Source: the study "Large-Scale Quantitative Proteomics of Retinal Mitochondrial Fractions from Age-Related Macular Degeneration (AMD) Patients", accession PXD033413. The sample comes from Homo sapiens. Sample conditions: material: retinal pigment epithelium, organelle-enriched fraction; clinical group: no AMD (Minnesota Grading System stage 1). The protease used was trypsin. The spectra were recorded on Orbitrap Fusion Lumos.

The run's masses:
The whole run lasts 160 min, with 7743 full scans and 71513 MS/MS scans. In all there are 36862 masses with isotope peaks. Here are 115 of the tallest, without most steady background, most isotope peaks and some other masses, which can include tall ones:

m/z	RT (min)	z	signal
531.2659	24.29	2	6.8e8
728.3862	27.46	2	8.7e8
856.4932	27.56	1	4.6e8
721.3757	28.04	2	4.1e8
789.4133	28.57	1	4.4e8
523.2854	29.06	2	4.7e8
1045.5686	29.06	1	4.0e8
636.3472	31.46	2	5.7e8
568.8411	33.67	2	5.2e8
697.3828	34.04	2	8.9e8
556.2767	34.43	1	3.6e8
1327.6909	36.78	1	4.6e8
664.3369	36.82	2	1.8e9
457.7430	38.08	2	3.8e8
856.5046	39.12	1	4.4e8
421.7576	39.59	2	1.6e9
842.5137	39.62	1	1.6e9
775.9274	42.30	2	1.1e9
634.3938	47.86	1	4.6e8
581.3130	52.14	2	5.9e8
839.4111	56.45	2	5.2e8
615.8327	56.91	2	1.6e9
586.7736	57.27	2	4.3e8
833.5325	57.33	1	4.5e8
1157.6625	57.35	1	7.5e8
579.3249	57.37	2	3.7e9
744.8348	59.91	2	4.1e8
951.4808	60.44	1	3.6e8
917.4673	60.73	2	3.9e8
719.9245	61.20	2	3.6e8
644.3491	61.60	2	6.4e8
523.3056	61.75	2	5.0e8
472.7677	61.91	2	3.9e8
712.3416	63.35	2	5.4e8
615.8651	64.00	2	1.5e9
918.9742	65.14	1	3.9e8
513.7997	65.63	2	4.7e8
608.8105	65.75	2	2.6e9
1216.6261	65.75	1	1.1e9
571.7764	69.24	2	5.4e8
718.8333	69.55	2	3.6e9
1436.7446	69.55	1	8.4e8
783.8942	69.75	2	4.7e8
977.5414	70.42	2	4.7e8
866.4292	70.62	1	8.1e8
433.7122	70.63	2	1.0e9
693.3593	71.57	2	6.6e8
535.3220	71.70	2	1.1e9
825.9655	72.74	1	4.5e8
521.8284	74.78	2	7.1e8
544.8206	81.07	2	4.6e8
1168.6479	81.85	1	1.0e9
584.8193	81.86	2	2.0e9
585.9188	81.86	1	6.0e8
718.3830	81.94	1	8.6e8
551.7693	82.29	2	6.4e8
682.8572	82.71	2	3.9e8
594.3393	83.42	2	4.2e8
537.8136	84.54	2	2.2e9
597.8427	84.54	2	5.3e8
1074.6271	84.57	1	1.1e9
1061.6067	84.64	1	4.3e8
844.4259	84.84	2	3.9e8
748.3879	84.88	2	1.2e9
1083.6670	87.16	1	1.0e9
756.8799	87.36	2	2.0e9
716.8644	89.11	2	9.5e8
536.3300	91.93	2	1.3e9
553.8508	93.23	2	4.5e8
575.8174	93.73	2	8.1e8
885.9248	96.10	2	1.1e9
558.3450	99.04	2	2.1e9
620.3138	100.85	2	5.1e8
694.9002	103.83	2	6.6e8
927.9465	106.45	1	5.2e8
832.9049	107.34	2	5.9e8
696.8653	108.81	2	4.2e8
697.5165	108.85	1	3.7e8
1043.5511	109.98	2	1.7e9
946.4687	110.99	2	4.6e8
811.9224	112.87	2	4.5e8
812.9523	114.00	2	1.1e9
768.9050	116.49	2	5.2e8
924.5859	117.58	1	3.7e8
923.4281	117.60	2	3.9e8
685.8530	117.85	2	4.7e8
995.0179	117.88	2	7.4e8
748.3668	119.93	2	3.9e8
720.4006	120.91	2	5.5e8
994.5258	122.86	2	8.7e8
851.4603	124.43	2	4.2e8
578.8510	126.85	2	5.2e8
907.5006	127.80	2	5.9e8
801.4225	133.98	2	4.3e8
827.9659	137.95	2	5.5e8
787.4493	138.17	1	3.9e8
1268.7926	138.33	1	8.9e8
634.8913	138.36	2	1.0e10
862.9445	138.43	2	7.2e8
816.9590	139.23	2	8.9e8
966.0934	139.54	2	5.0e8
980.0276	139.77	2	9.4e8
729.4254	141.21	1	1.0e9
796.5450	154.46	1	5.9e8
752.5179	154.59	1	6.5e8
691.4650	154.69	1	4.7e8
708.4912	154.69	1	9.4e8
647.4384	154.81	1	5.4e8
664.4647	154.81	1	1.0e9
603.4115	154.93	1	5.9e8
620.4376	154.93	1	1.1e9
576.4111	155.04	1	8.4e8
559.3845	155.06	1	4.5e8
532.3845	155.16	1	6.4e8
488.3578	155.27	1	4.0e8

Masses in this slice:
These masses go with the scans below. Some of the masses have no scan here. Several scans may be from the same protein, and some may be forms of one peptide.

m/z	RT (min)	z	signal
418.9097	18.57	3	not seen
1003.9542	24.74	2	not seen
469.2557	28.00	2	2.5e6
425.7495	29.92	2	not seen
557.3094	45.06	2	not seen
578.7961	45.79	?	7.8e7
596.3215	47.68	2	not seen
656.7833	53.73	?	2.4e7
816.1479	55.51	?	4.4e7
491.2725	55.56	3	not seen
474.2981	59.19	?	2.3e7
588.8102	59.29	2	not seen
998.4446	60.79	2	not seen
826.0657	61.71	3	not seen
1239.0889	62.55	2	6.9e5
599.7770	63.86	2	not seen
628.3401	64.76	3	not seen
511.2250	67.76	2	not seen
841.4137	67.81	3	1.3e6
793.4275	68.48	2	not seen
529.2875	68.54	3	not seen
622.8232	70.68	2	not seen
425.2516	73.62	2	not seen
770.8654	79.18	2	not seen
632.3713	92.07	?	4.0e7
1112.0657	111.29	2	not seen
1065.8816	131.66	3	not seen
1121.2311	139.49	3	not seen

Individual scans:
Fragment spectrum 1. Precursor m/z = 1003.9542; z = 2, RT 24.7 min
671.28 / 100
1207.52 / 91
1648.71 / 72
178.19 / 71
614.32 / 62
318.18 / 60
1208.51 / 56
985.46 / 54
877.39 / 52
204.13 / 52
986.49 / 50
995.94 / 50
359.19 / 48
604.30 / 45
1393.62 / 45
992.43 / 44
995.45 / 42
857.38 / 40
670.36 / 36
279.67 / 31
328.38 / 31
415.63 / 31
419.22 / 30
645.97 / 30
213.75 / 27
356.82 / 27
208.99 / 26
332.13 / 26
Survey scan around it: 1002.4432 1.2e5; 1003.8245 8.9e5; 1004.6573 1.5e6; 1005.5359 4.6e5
Proposed peptide: KTEPSAWSQDTGDANTNGK
Certainty: 99%
Protein: Protein LYRIC (MTDH, Q86UE4)
Assigned peaks: 204.13 is y2+, 318.18 is y3+, 419.22 is y4+, 604.30 is y6+, 877.39 is y9+, 992.43 is y10+, 1207.52 is y12+, 1393.62 is y13+, 1648.71 is y16+, 359.19 is b3+, 614.32 is b6+, 995.45 is prec-NH3++

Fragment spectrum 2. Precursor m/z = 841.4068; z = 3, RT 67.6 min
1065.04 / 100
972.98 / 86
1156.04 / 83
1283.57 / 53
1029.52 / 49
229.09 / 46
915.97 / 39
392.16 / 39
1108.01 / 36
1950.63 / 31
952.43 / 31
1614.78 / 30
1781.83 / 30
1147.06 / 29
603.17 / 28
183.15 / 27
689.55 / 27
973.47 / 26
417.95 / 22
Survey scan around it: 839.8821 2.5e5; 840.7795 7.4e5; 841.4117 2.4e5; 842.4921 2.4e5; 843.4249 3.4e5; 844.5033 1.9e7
Proposed peptide: not identified

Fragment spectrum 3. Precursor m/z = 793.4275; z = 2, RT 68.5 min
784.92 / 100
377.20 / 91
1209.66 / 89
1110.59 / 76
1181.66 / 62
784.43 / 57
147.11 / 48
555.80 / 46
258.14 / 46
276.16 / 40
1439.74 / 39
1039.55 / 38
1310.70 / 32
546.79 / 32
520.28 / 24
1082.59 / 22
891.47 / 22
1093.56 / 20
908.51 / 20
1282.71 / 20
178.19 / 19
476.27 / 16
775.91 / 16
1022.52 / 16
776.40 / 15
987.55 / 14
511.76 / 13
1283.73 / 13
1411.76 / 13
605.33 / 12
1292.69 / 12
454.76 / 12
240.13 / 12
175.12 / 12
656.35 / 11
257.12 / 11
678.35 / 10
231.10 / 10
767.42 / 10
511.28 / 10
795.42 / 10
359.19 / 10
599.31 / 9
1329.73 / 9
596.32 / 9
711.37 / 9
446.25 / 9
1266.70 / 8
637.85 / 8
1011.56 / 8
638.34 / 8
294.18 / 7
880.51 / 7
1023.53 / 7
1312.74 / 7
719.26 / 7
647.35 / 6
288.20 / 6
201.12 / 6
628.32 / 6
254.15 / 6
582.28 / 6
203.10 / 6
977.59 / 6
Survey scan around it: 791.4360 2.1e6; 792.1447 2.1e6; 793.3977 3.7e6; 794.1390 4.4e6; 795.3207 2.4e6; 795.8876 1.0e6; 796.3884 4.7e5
Proposed peptide: QQWRPVLMAVTEK
Certainty: 99%
Protein: Beta-2-syntrophin (SNTB2, Q13425)
Assigned peaks: 147.11 is y1+, 276.16 is y2+, 377.20 is y3+, 476.27 is y4+, 678.35 is y6+, 987.55 is y9+, 1329.73 is y11+, 257.12 is b2+, 599.31 is b4+, 795.42 is b6+, 908.51 is b7+, 454.76 is b7++, 1039.55 is b8+, 520.28 is b8++, 1110.59 is b9+, 555.80 is b9++, 1209.66 is b10+, 605.33 is b10++, 1310.70 is b11+, 1439.74 is b12+, 258.14 is y2-H2O+, 359.19 is y3-H2O+, 582.28 is b4-NH3+, 446.25 is b7-NH3++, 1022.52 is b8-NH3+, 511.28 is b8-H2O++, 511.76 is b8-NH3++, 1093.56 is b9-NH3+, 546.79 is b9-H2O++, 596.32 is b10-H2O++, 1292.69 is b11-H2O+, 711.37 is b12-H2O++, 880.51 is a7+, 1011.56 is a8+, 1082.59 is a9+, 1181.66 is a10+, 1282.71 is a11+, 1411.76 is a12+, 784.43 is prec-H2O++, 784.92 is prec-NH3++, 201.12 is int. VT, 203.10 is int. TE-CO, 231.10 is int. TE

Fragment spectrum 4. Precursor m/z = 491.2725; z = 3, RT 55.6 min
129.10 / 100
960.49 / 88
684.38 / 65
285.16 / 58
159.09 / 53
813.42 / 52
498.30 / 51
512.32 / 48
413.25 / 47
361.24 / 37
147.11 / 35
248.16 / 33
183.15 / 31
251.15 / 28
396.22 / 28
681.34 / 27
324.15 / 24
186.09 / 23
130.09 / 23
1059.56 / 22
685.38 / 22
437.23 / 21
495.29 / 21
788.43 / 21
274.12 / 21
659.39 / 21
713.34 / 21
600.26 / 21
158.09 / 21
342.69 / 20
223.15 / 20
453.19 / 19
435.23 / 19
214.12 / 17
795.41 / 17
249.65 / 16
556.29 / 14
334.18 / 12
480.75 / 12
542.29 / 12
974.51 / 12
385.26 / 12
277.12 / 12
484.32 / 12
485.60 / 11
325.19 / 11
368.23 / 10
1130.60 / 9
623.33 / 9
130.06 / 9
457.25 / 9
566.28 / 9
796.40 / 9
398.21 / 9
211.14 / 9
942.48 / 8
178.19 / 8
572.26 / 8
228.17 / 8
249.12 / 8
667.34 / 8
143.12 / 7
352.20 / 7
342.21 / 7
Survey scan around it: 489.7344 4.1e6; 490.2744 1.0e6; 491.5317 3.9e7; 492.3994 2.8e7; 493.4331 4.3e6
Proposed peptide: KVNAVFEWHITK
Certainty: 99%
Protein: Peroxisomal multifunctional enzyme type 2 (HSD17B4, P51659)
Assigned peaks: 147.11 is y1+, 248.16 is y2+, 361.24 is y3+, 498.30 is y4+, 249.65 is y4++, 684.38 is y5+, 342.69 is y5++, 813.42 is y6+, 960.49 is y7+, 480.75 is y7++, 1059.56 is y8+, 1130.60 is y9+, 228.17 is b2+, 342.21 is b3+, 413.25 is b4+, 512.32 is b5+, 659.39 is b6+, 788.43 is b7+, 974.51 is b8+, 556.29 is b9++, 129.10 is y1-H2O+, 130.09 is y1-NH3+, 334.18 is y5-NH3++, 795.41 is y6-H2O+, 796.40 is y6-NH3+, 398.21 is y6-H2O++, 942.48 is y7-H2O+, 211.14 is b2-NH3+, 325.19 is b3-NH3+, 396.22 is b4-NH3+, 495.29 is b5-NH3+, 385.26 is a4+, 484.32 is a5+, 485.60 is prec-NH3+++, 158.09 is int. NA-CO, 186.09 is int. NA, 214.12 is int. VN, 223.15 is int. HI-CO, 249.12 is int. FE-CO, 251.15 is int. HI, 277.12 is int. FE, 285.16 is int. VNA, 324.15 is int. WH, 352.20 is int. HIT, 437.23 is int. WHI, 453.19 is int. EWH, 566.28 is int. EWHI, 600.26 is int. FEWH, 159.09 is imm(W)

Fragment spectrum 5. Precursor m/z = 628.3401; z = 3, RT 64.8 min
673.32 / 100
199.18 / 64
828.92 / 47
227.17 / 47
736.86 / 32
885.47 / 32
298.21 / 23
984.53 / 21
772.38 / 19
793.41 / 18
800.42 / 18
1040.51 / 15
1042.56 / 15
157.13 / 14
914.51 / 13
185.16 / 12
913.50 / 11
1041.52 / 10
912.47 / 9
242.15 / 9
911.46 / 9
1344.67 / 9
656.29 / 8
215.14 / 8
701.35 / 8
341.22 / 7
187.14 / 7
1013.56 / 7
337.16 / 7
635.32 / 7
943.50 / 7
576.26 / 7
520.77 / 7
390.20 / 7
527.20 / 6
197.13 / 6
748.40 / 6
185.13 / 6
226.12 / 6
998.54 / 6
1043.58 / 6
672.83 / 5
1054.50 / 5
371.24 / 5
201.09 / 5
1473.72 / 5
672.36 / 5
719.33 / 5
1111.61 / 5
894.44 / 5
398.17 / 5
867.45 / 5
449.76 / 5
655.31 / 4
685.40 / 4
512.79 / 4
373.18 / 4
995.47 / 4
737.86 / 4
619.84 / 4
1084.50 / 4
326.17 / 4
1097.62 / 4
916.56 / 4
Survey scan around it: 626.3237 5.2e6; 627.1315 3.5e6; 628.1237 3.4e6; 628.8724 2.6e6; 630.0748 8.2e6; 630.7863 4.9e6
Proposed peptide: ILAIGASEDKLVPADNEK
Certainty: 99%
Protein: Dihydrolipoyllysine-residue acetyltransferase component of pyruvate dehydrogenase complex, mitochondrial (DLAT, P10515)
Assigned peaks: 390.20 is y3+, 576.26 is y5+, 673.32 is y6+, 337.16 is y6++, 772.38 is y7+, 885.47 is y8+, 1013.56 is y9+, 1344.67 is y12+, 672.83 is y12++, 736.86 is y14++, 793.41 is y15++, 828.92 is y16++, 227.17 is b2+, 298.21 is b3+, 998.54 is b10+, 656.29 is y6-NH3+, 867.45 is y8-H2O+, 199.18 is a2+, 157.13 is int. LA-CO, 185.13 is int. LA, 197.13 is int. VP, 242.15 is int. AIG, 398.17 is int. PADN, 527.20 is int. PADNE

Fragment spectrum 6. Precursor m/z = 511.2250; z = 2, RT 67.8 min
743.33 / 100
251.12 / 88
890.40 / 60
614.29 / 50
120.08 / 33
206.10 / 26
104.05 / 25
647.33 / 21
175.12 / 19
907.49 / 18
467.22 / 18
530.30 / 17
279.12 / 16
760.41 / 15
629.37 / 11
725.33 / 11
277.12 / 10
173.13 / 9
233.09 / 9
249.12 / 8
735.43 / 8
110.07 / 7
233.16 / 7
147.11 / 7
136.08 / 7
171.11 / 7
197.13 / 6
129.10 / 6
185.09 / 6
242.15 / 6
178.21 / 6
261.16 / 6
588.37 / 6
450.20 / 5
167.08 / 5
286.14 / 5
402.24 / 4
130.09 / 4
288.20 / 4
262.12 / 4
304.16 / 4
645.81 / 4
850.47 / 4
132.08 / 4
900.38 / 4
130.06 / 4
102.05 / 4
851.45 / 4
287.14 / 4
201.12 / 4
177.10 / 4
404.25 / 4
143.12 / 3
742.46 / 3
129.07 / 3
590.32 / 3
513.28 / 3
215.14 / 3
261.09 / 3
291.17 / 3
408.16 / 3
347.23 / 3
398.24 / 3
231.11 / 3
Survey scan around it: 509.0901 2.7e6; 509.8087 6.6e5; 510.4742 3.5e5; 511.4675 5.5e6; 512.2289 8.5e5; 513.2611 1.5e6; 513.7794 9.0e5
Proposed peptide: MFEFYER
Certainty: 99%
Protein: NADH dehydrogenase [ubiquinone] iron-sulfur protein 2, mitochondrial (NDUFS2, O75306)
Assigned peaks: 175.12 is y1+, 304.16 is y2+, 467.22 is y3+, 614.29 is y4+, 743.33 is y5+, 890.40 is y6+, 279.12 is b2+, 408.16 is b3+, 287.14 is y2-NH3+, 450.20 is y3-NH3+, 725.33 is y5-H2O+, 251.12 is a2+, 249.12 is int. FE-CO, 277.12 is int. FE, 102.05 is imm(E), 104.05 is imm(M), 120.08 is imm(F), 136.08 is imm(Y)

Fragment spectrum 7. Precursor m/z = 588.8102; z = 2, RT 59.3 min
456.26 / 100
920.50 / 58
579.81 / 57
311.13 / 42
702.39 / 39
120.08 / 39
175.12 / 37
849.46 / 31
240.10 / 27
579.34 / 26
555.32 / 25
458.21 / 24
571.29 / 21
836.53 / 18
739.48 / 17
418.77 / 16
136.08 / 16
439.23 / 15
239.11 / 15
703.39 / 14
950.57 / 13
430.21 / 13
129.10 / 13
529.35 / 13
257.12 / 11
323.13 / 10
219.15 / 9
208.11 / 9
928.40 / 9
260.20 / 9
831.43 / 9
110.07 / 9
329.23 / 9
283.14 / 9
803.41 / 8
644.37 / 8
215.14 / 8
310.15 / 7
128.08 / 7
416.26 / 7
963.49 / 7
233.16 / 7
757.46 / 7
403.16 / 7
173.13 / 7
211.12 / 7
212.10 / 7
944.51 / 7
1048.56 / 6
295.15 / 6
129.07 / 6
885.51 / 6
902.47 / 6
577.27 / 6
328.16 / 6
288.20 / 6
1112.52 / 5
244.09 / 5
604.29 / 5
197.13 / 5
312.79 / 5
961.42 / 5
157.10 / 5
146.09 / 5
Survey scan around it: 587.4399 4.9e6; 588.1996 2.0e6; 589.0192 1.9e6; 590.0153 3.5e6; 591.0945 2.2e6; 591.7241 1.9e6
Proposed peptide: QQAFFVPPSR
Certainty: 99%
Protein: NAD-capped RNA hydrolase NUDT12 (NUDT12, Q9BQG2)
Assigned peaks: 175.12 is y1+, 456.26 is y4+, 555.32 is y5+, 702.39 is y6+, 849.46 is y7+, 920.50 is y8+, 1048.56 is y9+, 257.12 is b2+, 328.16 is b3+, 439.23 is y4-NH3+, 239.11 is b2-H2O+, 240.10 is b2-NH3+, 310.15 is b3-H2O+, 311.13 is b3-NH3+, 458.21 is b4-NH3+, 604.29 is b5-H2O+, 579.81 is prec-H2O++, 295.15 is int. FF, 120.08 is imm(F)

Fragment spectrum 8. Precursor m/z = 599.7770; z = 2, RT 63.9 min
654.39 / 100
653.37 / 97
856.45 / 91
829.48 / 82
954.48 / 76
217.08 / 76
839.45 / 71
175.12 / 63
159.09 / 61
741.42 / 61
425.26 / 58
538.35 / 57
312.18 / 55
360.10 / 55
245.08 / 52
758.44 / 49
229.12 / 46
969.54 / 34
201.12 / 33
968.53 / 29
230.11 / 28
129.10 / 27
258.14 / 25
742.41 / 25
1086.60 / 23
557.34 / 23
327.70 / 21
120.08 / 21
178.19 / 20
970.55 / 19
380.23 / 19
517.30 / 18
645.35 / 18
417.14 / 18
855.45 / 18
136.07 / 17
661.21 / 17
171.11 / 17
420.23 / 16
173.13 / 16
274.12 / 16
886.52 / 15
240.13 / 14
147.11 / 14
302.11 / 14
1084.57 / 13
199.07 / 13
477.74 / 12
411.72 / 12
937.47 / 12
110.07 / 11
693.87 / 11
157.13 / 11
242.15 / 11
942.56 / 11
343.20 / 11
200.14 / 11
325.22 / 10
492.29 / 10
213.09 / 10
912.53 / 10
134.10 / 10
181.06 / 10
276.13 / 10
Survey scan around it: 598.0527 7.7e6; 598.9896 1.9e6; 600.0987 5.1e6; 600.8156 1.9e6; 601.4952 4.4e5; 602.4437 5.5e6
Proposed peptide: DEDWDIIHR
Certainty: 99%
Protein: Peroxisomal multifunctional enzyme type 2 (HSD17B4, P51659)
Assigned peaks: 175.12 is y1+, 312.18 is y2+, 425.26 is y3+, 538.35 is y4+, 653.37 is y5+, 839.45 is y6+, 420.23 is y6++, 954.48 is y7+, 477.74 is y7++, 245.08 is b2+, 360.10 is b3+, 661.21 is b5+, 411.72 is y6-NH3++, 217.08 is a2+, 201.12 is int. DI-CO, 229.12 is int. DI, 274.12 is int. DW-CO, 302.11 is int. DW, 417.14 is int. DWD, 110.07 is imm(H), 159.09 is imm(W)

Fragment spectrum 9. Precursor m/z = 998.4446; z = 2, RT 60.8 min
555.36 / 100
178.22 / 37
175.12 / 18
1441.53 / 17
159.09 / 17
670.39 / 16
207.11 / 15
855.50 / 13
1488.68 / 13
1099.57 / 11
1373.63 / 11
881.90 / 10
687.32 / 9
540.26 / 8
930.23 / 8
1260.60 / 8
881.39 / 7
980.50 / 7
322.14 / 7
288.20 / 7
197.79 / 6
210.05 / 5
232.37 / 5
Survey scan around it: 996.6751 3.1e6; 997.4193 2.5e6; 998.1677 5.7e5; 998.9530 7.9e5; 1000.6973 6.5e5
Proposed peptide: SFSWDNC(cam)DEGKDPAVIR
Certainty: 99%
Protein: Ganglioside GM2 activator (GM2A, P17900)
Assigned peaks: 175.12 is y1+, 288.20 is y2+, 555.36 is y5+, 670.39 is y6+, 855.50 is y8+, 1099.57 is y10+, 1373.63 is y12+, 687.32 is y12++, 1488.68 is y13+, 881.39 is y15++, 322.14 is b3+, 1441.53 is b12+, 207.11 is a2+, 159.09 is imm(W)

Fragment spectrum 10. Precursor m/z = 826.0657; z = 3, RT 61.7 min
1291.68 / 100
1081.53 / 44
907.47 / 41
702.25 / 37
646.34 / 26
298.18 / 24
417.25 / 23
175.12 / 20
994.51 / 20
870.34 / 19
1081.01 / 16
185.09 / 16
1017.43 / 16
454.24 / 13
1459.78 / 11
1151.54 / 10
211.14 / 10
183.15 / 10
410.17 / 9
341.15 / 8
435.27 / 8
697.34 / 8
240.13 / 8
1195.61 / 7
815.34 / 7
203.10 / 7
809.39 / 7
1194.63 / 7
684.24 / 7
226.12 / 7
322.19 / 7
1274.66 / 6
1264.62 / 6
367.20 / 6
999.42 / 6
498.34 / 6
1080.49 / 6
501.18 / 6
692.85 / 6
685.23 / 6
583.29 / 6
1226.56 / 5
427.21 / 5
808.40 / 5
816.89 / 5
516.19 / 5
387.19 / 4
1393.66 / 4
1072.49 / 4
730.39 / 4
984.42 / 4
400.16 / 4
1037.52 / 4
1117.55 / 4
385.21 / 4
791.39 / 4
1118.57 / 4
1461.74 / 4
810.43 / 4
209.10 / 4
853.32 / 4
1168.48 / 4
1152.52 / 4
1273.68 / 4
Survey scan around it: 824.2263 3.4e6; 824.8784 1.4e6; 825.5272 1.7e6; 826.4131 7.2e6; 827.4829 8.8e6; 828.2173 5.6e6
Proposed peptide: TTLPQDC(cam)SNPAPLSSPLNGVHDR
Certainty: 99%
Protein: Beta-galactosidase (GLB1, P16278)
Assigned peaks: 175.12 is y1+, 427.21 is y3+, 583.29 is y5+, 697.34 is y6+, 810.43 is y7+, 907.47 is y8+, 454.24 is y8++, 994.51 is y9+, 1081.53 is y10+, 1194.63 is y11+, 1291.68 is y12+, 646.34 is y12++, 1459.78 is y14+, 730.39 is y14++, 1081.01 is y20++, 203.10 is b2+, 1017.43 is b9+, 1151.54 is b22++, 410.17 is y3-NH3+, 1273.68 is y12-H2O+, 1274.66 is y12-NH3+, 1072.49 is y20-NH3++, 185.09 is b2-H2O+, 298.18 is b3-H2O+, 999.42 is b9-H2O+, 1168.48 is b11-NH3+, 183.15 is int. LP-CO, 211.14 is int. LP, 226.12 is int. PQ, 341.15 is int. PQD, 385.21 is int. PLSS, 501.18 is int. PQDC(cam), 702.25 is int. PQDC(cam)SN

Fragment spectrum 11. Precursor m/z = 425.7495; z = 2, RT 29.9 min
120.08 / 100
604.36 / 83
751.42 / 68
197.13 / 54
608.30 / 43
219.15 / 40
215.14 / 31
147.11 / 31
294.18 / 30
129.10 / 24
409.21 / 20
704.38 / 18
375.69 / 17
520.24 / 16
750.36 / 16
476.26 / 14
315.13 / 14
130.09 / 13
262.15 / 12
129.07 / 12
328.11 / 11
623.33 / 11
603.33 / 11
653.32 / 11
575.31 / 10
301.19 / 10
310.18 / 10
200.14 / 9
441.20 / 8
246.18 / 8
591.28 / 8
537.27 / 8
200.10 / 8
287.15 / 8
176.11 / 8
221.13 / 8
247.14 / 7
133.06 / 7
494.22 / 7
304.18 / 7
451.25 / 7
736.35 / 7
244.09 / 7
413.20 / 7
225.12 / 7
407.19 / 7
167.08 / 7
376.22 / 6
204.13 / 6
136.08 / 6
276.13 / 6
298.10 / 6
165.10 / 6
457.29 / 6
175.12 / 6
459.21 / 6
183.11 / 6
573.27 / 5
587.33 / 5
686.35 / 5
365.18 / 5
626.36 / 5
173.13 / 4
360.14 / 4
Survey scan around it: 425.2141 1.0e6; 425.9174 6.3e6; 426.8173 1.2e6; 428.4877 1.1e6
Proposed peptide: VFFRPGK
Certainty: 99%
Protein: Unconventional myosin-VI (MYO6, Q9UM54)
Assigned peaks: 147.11 is y1+, 204.13 is y2+, 301.19 is y3+, 457.29 is y4+, 604.36 is y5+, 751.42 is y6+, 376.22 is y6++, 247.14 is b2+, 704.38 is b6+, 129.10 is y1-H2O+, 130.09 is y1-NH3+, 587.33 is y5-NH3+, 219.15 is a2+, 304.18 is int. FR, 451.25 is int. FFR, 120.08 is imm(F)

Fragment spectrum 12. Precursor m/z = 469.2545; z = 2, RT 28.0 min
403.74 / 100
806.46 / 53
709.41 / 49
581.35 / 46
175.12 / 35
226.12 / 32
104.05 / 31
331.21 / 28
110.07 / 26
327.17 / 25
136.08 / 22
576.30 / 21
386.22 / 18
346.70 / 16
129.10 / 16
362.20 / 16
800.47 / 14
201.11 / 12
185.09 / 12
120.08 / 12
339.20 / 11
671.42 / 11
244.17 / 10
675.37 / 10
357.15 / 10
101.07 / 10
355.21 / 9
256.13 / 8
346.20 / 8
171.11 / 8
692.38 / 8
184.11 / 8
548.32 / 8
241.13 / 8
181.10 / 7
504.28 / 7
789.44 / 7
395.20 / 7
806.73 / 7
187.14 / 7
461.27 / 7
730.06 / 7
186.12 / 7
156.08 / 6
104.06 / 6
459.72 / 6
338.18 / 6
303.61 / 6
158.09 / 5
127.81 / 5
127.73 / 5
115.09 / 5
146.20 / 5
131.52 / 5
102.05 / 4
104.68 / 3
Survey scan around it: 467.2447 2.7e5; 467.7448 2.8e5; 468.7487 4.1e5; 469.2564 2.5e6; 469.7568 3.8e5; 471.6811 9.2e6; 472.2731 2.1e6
Proposed peptide: MPQLHGVR
Certainty: 99%
Protein: ORM1-like protein 1 (ORMDL1, Q9P0S3)
Assigned peaks: 175.12 is y1+, 331.21 is y3+, 581.35 is y5+, 709.41 is y6+, 355.21 is y6++, 806.46 is y7+, 403.74 is y7++, 357.15 is b3+, 158.09 is y1-NH3+, 692.38 is y6-NH3+, 346.70 is y6-NH3++, 789.44 is y7-NH3+, 201.11 is a2+, 226.12 is int. PQ, 339.20 is int. PQL, 101.07 is imm(Q), 104.05 is imm(M), 110.07 is imm(H)
Another precursor seems to contribute: KHTLSYVDVGTGK, 3+, precursor 468.92. Ions: 362.20 is y4+, 461.27 is y5+, 576.30 is y6+, 675.37 is y7+

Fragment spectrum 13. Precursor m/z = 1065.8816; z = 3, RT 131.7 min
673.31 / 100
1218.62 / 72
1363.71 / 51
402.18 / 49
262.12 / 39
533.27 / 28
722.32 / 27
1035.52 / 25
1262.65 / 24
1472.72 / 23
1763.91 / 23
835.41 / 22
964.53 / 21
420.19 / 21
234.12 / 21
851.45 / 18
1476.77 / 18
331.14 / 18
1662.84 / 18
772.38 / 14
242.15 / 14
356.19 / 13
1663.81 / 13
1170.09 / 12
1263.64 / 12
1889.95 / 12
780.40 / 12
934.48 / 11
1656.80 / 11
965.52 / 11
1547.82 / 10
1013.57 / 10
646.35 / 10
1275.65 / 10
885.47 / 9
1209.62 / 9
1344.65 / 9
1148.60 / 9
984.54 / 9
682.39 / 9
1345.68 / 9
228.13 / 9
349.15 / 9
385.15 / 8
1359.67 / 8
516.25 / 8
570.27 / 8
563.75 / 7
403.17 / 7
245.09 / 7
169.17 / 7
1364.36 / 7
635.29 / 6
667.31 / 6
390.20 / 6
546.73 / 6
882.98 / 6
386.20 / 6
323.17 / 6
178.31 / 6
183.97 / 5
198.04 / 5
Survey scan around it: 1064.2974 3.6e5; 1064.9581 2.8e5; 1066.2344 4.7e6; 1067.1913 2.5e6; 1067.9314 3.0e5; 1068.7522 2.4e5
Relative to scan 5, this peptide measures about 1312.62 Da heavier. Shared peaks include scan 5's y3+, y6+, y7+, y8+, y9+ and y12+.
Proposed peptide: NFSAIINPPQAC(cam)ILAIGASEDKLVPADNEK
Certainty: 90%
Protein: Dihydrolipoyllysine-residue acetyltransferase component of pyruvate dehydrogenase complex, mitochondrial (DLAT, P10515)
Assigned peaks: 390.20 is y3+, 673.31 is y6+, 772.38 is y7+, 885.47 is y8+, 1013.57 is y9+, 1344.65 is y12+, 1472.72 is y14+, 1170.09 is y22++, 1218.62 is y23++, 1275.65 is y24++, 262.12 is b2+, 349.15 is b3+, 420.19 is b4+, 533.27 is b5+, 646.35 is b6+, 1209.62 is y23-H2O++, 245.09 is b2-NH3+, 331.14 is b3-H2O+, 402.18 is b4-H2O+, 403.17 is b4-NH3+, 516.25 is b5-NH3+, 1763.91 is b17-NH3+, 234.12 is a2+, 228.13 is int. IN, 242.15 is int. AIG, 323.17 is int. PPQ, 570.27 is int. PQAC(cam)I

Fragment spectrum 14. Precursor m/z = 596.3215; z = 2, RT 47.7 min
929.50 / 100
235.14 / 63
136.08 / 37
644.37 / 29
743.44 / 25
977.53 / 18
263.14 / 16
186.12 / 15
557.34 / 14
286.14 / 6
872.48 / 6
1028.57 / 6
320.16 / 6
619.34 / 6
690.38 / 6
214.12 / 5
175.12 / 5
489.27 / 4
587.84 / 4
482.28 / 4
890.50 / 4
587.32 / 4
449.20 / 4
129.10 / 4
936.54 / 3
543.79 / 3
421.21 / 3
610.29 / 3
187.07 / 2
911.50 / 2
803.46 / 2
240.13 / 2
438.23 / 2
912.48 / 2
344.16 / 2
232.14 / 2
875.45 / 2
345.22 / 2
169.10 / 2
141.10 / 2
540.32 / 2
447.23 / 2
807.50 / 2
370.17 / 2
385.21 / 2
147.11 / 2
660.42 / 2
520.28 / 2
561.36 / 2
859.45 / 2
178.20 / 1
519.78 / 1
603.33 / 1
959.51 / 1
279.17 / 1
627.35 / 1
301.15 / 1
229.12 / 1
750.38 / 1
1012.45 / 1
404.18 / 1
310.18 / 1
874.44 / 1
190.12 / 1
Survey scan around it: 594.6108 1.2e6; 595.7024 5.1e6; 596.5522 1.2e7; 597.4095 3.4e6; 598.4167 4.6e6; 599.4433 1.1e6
Proposed peptide: YVGEVSPTALR
Certainty: 99%
Protein: Solute carrier family 2, facilitated glucose transporter member 1 (SLC2A1, P11166)
Assigned peaks: 175.12 is y1+, 557.34 is y5+, 279.17 is y5++, 644.37 is y6+, 743.44 is y7+, 872.48 is y8+, 929.50 is y9+, 1028.57 is y10+, 263.14 is b2+, 320.16 is b3+, 449.20 is b4+, 540.32 is y5-NH3+, 627.35 is y6-NH3+, 911.50 is y9-H2O+, 912.48 is y9-NH3+, 235.14 is a2+, 421.21 is a4+, 587.32 is prec-H2O++, 187.07 is int. GE, 229.12 is int. EV, 286.14 is int. VGE, 385.21 is int. VGEV, 136.08 is imm(Y)

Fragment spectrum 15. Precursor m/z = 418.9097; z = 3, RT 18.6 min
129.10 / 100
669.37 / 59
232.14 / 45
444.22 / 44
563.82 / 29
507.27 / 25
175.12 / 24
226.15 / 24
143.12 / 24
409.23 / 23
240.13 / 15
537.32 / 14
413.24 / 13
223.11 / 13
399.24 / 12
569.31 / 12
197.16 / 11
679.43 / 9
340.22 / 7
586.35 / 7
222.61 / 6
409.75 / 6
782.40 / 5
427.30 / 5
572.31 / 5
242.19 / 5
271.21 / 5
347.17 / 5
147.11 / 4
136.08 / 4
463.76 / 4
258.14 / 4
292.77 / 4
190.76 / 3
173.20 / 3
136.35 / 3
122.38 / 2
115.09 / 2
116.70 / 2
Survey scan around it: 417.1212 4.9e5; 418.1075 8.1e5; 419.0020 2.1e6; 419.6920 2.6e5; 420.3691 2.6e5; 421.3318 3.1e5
Proposed peptide: KLSEKPKPN(deam)GR
Certainty: 99%
Protein: Protein LYRIC (MTDH, Q86UE4)
Assigned peaks: 175.12 is y1+, 232.14 is y2+, 347.17 is y3+, 444.22 is y4+, 222.61 is y4++, 572.31 is y5+, 669.37 is y6+, 399.24 is y7++, 463.76 is y8++, 507.27 is y9++, 563.82 is y10++, 242.19 is b2+, 586.35 is b5+, 413.24 is prec-NH3+++, 226.15 is int. KP, 240.13 is int. EK-H2O, 258.14 is int. EK

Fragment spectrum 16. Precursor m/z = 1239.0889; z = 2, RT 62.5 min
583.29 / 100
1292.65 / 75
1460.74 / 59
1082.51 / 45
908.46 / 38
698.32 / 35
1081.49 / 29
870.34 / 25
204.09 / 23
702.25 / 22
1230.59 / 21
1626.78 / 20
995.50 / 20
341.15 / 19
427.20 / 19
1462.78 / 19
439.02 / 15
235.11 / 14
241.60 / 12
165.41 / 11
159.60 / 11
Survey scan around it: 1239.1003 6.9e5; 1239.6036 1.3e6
Compared with scan 10, this peptide measures about 0.99 Da heavier. Shared peaks include that scan's y3+ and y5+. Moved by the same mass: scan 10's y6+ to 698.32, y8+ to 908.46, y9+ to 995.50, y10+ to 1082.51, y12+ to 1292.65.
Proposed peptide: TTLPQDC(cam)SNPAPLSSPLN(deam)GVHDR
Certainty: 90%
Protein: Beta-galactosidase (GLB1, P16278)
Assigned peaks: 427.20 is y3+, 583.29 is y5+, 698.32 is y6+, 908.46 is y8+, 995.50 is y9+, 1082.51 is y10+, 1292.65 is y12+, 1460.74 is y14+, 1081.49 is y20++, 1230.59 is prec-NH3++, 341.15 is int. PQD, 702.25 is int. PQDC(cam)SN

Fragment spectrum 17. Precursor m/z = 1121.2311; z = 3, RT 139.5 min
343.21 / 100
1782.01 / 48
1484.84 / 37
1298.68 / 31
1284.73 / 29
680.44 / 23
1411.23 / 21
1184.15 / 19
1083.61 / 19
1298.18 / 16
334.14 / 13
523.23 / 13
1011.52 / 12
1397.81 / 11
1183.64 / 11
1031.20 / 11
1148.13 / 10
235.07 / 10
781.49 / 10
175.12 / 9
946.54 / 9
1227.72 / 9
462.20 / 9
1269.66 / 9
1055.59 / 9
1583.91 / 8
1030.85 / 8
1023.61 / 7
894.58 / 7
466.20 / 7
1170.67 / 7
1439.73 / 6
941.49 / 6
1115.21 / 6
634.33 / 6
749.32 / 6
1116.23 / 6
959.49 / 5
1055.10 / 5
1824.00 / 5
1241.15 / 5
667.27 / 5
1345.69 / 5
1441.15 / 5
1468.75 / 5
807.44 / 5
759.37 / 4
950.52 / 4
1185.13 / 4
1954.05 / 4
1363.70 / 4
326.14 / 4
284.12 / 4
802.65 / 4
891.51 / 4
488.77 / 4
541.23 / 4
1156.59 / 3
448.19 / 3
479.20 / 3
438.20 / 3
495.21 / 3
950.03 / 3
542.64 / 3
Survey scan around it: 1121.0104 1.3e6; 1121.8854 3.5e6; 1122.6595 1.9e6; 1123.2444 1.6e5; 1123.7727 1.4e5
Proposed peptide: GTGGGPGGPEGGDAEGPITALTFLYLPRPPADPAR
Certainty: 90%
Protein: Solute carrier family 12 member 9 (SLC12A9, Q9BXP2)
Assigned peaks: 175.12 is y1+, 343.21 is y3+, 488.77 is y9++, 807.44 is y14++, 950.03 is y17++, 1055.10 is y19++, 1083.61 is y20++, 1148.13 is y21++, 1183.64 is y22++, 1241.15 is y23++, 1269.66 is y24++, 1298.18 is y25++, 1411.23 is y27++, 1439.73 is y28++, 541.23 is b8+, 959.49 is y9-NH3+, 466.20 is b7-H2O+, 523.23 is b8-H2O+, 749.32 is b10-H2O+, 1115.21 is prec-H2O+++, 284.12 is int. GPE, 634.33 is int. PRPPAD, 1055.59 is y19++ 13C, 1184.15 is y22++ 13C, 1298.68 is y25++ 13C
Another precursor seems to contribute: M(ox)SVQPTVSLGGFEITPPVVLR, 2+, precursor 1122.11. Ions: 235.07 is b2+, 334.14 is b3+, 462.20 is b4+, 680.44 is y6+, 781.49 is y7+, 1284.73 is y12+, 1397.81 is y13+, 1484.84 is y14+, 1583.91 is y15+, 1782.01 is y17+

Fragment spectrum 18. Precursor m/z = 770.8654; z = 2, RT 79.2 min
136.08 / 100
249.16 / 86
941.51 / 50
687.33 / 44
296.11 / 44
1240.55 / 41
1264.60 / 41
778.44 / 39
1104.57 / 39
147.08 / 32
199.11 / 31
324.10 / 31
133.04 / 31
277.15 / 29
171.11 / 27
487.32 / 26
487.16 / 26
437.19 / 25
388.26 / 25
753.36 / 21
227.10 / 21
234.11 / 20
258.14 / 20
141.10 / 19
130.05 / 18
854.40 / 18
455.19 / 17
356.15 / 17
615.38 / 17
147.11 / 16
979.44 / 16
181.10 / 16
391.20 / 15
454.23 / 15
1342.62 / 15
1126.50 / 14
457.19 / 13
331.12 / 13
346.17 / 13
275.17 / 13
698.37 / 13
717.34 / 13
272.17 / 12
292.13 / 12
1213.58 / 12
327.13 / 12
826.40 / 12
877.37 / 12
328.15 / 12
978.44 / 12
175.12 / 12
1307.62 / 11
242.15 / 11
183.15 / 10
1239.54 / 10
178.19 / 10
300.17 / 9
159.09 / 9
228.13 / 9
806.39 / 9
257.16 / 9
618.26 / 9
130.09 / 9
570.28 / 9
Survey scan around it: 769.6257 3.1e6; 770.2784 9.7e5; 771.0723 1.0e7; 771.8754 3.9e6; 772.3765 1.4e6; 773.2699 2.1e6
Proposed peptide: TPEELFHPLGADSQ
Certainty: 99%
Protein: Solute carrier family 2, facilitated glucose transporter member 1 (SLC2A1, P11166)
Assigned peaks: 147.08 is y1+, 234.11 is y2+, 687.33 is y7+, 1213.58 is y11+, 1342.62 is y12+, 199.11 is b2+, 328.15 is b3+, 457.19 is b4+, 570.28 is b5+, 717.34 is b6+, 854.40 is b7+, 1307.62 is b12+, 130.05 is y1-NH3+, 331.12 is y3-H2O+, 806.39 is y8-H2O+, 181.10 is b2-H2O+, 171.11 is a2+, 826.40 is a7+, 242.15 is int. LGA, 356.15 is int. PEE, 454.23 is int. PLGAD, 753.36 is int. PEELFH

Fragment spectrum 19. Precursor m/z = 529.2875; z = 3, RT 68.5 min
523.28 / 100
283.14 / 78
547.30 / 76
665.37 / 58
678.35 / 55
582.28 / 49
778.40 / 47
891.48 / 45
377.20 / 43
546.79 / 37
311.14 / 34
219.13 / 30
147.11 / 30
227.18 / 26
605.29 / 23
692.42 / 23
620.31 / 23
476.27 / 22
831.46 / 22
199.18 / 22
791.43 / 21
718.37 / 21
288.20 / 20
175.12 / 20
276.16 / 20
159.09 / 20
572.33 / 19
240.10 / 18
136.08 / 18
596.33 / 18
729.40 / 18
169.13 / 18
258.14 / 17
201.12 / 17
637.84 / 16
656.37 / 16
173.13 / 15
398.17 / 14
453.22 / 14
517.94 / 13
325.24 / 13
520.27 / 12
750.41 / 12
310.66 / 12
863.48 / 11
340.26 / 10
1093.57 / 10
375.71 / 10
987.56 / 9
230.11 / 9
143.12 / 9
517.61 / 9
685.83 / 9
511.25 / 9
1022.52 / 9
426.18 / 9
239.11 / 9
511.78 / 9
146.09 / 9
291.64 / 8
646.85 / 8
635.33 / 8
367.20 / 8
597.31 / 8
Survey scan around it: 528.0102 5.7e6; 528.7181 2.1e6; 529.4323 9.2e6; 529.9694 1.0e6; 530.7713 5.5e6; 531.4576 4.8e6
Same neutral mass as scan 3, in a different charge state and at about the same time. Recurring here: that scan's b8++, y1+, y2+, y3+, y4+, y6+ and y9+.
Proposed peptide: QQWRPVLMAVTEK
Certainty: 99%
Protein: Beta-2-syntrophin (SNTB2, Q13425)
Assigned peaks: 147.11 is y1+, 276.16 is y2+, 377.20 is y3+, 476.27 is y4+, 547.30 is y5+, 678.35 is y6+, 791.43 is y7+, 987.56 is y9+, 572.33 is y10++, 665.37 is y11++, 729.40 is y12++, 520.27 is b8++, 258.14 is y2-H2O+, 656.37 is y11-H2O++, 239.11 is b2-H2O+, 240.10 is b2-NH3+, 426.18 is b3-NH3+, 582.28 is b4-NH3+, 291.64 is b4-NH3++, 778.40 is b6-NH3+, 891.48 is b7-NH3+, 1022.52 is b8-NH3+, 1093.57 is b9-NH3+, 546.79 is b9-H2O++, 596.33 is b10-H2O++, 646.85 is b11-H2O++, 523.28 is prec-H2O+++, 173.13 is int. VT-CO, 201.12 is int. VT, 159.09 is imm(W)

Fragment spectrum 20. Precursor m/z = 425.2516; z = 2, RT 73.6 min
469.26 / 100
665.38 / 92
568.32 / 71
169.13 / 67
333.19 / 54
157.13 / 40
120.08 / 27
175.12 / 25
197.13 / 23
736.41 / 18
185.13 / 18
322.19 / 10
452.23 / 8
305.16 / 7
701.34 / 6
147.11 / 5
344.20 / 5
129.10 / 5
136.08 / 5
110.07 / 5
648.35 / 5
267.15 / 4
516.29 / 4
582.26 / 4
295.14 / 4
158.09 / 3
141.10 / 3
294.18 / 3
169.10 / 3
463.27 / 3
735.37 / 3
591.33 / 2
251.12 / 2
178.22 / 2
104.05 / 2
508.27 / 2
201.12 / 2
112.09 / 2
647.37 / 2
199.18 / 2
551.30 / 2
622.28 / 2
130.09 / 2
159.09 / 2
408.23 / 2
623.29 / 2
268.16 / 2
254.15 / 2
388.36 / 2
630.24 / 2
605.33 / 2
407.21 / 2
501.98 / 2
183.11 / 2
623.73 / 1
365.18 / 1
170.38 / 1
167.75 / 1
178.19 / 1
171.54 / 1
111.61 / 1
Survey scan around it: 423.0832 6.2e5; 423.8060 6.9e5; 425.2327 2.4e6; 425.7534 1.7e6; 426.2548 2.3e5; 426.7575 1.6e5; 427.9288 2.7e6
Proposed peptide: IAPVFFR
Certainty: 99%
Protein: 3-hydroxyisobutyryl-CoA hydrolase, mitochondrial (HIBCH, Q6NVY1)
Assigned peaks: 175.12 is y1+, 322.19 is y2+, 469.26 is y3+, 568.32 is y4+, 665.38 is y5+, 333.19 is y5++, 736.41 is y6+, 185.13 is b2+, 158.09 is y1-NH3+, 305.16 is y2-NH3+, 452.23 is y3-NH3+, 551.30 is y4-NH3+, 648.35 is y5-NH3+, 157.13 is a2+, 141.10 is int. AP-CO, 169.10 is int. AP, 169.13 is int. PV-CO, 197.13 is int. PV, 267.15 is int. FF-CO, 268.16 is int. APV, 295.14 is int. FF, 344.20 is int. PVF, 112.09 is imm(R-NH3), 120.08 is imm(F)

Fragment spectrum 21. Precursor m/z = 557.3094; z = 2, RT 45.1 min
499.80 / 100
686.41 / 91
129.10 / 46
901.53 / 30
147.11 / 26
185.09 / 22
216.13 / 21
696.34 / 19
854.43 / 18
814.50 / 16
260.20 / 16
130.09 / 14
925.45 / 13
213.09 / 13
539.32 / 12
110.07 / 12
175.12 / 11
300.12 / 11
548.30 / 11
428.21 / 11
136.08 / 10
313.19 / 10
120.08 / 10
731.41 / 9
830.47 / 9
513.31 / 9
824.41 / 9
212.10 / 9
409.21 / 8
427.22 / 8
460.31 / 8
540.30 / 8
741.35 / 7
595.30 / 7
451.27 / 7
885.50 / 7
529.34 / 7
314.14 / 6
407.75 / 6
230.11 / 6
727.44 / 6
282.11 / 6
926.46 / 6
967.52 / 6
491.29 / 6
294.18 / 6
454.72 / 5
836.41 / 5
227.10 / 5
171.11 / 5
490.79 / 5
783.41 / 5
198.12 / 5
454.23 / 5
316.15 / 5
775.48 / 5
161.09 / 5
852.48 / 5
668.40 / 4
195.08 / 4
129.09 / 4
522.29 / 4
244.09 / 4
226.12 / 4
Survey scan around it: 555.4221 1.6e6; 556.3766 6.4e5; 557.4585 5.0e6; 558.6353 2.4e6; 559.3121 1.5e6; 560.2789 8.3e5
Proposed peptide: DPSKPESILK
Certainty: 99%
Protein: LRP chaperone MESD (MESD, Q14696)
Assigned peaks: 147.11 is y1+, 260.20 is y2+, 460.31 is y4+, 686.41 is y6+, 814.50 is y7+, 407.75 is y7++, 901.53 is y8+, 451.27 is y8++, 499.80 is y9++, 213.09 is b2+, 300.12 is b3+, 428.21 is b4+, 854.43 is b8+, 967.52 is b9+, 129.10 is y1-H2O+, 130.09 is y1-NH3+, 668.40 is y6-H2O+, 195.08 is b2-H2O+, 282.11 is b3-H2O+, 836.41 is b8-H2O+, 185.09 is a2+, 548.30 is prec-H2O++, 198.12 is int. SK-H2O, 216.13 is int. SK, 227.10 is int. PE, 313.19 is int. PSK, 314.14 is int. PES, 427.22 is int. PESI

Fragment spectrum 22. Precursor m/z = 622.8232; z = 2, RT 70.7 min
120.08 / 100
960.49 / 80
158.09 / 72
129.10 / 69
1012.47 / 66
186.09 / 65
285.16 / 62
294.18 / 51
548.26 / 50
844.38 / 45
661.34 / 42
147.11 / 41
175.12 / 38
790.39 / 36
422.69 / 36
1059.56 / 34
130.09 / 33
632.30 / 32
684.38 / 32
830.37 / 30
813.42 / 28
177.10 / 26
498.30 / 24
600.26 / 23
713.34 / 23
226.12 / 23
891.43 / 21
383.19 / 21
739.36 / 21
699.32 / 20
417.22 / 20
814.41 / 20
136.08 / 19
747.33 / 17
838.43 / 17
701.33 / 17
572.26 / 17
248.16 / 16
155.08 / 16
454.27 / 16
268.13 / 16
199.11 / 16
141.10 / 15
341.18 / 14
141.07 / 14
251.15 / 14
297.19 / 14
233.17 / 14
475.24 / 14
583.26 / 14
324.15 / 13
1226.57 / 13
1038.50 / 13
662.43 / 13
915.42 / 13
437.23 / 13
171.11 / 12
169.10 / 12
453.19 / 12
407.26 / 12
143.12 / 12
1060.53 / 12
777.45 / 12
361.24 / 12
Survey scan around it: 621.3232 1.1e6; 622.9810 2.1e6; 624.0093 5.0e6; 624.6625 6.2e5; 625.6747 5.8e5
Relative to scan 4, the neutral mass is about 227.16 Da lighter. Shared peaks include scan 4's y1+, y2+, y3+, y4+, y5+, y6+, y7+ and y8+. Moved by the same mass: scan 4's b4+ to 186.09 (b2+ here), b5+ to 285.16 (b3+ here).
Proposed peptide: NAVFEWHITK
Certainty: 99%
Protein: Peroxisomal multifunctional enzyme type 2 (HSD17B4, P51659)
Assigned peaks: 147.11 is y1+, 248.16 is y2+, 361.24 is y3+, 498.30 is y4+, 684.38 is y5+, 813.42 is y6+, 960.49 is y7+, 1059.56 is y8+, 186.09 is b2+, 285.16 is b3+, 129.10 is y1-H2O+, 130.09 is y1-NH3+, 268.13 is b3-NH3+, 158.09 is a2+, 437.23 is int. WHI, 453.19 is int. EWH, 600.26 is int. FEWH, 120.08 is imm(F)

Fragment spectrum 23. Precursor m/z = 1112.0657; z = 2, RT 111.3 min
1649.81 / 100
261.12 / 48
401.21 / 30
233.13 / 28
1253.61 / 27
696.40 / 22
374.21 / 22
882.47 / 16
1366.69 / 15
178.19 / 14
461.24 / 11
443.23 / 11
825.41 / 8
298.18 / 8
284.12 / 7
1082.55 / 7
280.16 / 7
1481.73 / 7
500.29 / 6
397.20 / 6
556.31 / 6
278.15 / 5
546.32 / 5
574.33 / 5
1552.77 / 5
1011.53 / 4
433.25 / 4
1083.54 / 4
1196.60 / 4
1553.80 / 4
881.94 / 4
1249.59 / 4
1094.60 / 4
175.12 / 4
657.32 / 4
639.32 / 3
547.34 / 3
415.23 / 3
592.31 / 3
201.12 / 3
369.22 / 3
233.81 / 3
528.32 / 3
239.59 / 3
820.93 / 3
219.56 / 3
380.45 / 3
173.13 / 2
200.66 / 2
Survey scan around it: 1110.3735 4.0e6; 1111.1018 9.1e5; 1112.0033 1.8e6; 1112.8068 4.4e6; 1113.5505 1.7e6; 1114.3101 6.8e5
Proposed peptide: SLPYLPADIGNAEGEPVVPER
Certainty: 99%
Protein: Ganglioside-induced differentiation-associated protein 2 (GDAP2, Q9NXN4)
Assigned peaks: 175.12 is y1+, 401.21 is y3+, 500.29 is y4+, 696.40 is y6+, 882.47 is y8+, 1082.55 is y10+, 1196.60 is y11+, 1253.61 is y12+, 1366.69 is y13+, 1481.73 is y14+, 1552.77 is y15+, 1649.81 is y16+, 825.41 is y16++, 881.94 is y17++, 201.12 is b2+, 298.18 is b3+, 461.24 is b4+, 574.33 is b5+, 280.16 is b3-H2O+, 443.23 is b4-H2O+, 556.31 is b5-H2O+, 173.13 is a2+, 433.25 is a4+, 546.32 is a5+, 233.13 is int. PY-CO, 261.12 is int. PY, 284.12 is int. PAD, 374.21 is int. LPY, 657.32 is int. PYLPAD

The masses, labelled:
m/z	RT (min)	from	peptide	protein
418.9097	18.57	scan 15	KLSEKPKPN(deam)GR	MTDH
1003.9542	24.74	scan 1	KTEPSAWSQDTGDANTNGK	MTDH
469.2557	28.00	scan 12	MPQLHGVR	ORMDL1
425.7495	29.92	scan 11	VFFRPGK	MYO6
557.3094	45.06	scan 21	DPSKPESILK	MESD
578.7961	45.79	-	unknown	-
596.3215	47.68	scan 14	YVGEVSPTALR	SLC2A1
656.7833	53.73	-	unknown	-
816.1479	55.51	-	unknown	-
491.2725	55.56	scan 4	KVNAVFEWHITK	HSD17B4
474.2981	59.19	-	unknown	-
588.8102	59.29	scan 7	QQAFFVPPSR	NUDT12
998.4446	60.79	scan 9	SFSWDNC(cam)DEGKDPAVIR	GM2A
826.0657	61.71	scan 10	TTLPQDC(cam)SNPAPLSSPLNGVHDR	GLB1
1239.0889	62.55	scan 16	TTLPQDC(cam)SNPAPLSSPLN(deam)GVHDR	GLB1
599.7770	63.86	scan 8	DEDWDIIHR	HSD17B4
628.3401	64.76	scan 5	ILAIGASEDKLVPADNEK	DLAT
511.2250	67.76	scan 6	MFEFYER	NDUFS2
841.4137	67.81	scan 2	unknown	-
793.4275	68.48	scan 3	QQWRPVLMAVTEK	SNTB2
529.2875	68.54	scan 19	QQWRPVLMAVTEK	SNTB2
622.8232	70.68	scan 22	NAVFEWHITK	HSD17B4
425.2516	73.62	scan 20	IAPVFFR	HIBCH
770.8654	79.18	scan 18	TPEELFHPLGADSQ	SLC2A1
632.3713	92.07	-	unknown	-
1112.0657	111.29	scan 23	SLPYLPADIGNAEGEPVVPER	GDAP2
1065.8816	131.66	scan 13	NFSAIINPPQAC(cam)ILAIGASEDKLVPADNEK	DLAT
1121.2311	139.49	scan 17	GTGGGPGGPEGGDAEGPITALTFLYLPRPPADPAR	SLC12A9

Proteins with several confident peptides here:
- Scans 1 and 15: 2 peptides of Protein LYRIC (MTDH, Q86UE4). These scans cover residues 121-131 and 316-334 of its 582 residues.
- Scans 4, 8 and 22: 3 peptides of Peroxisomal multifunctional enzyme type 2 (HSD17B4, P51659). These scans cover residues 113-121 and 645-656 of its 736 residues.
- Scans 5 and 13: 2 peptides of Dihydrolipoyllysine-residue acetyltransferase component of pyruvate dehydrogenase complex, mitochondrial (DLAT, P10515). These scans cover residues 575-604 of its 647 residues.
- Scans 14 and 18: 2 peptides of Solute carrier family 2, facilitated glucose transporter member 1 (SLC2A1, P11166). These scans cover residues 143-153 and 478-491 of its 492 residues.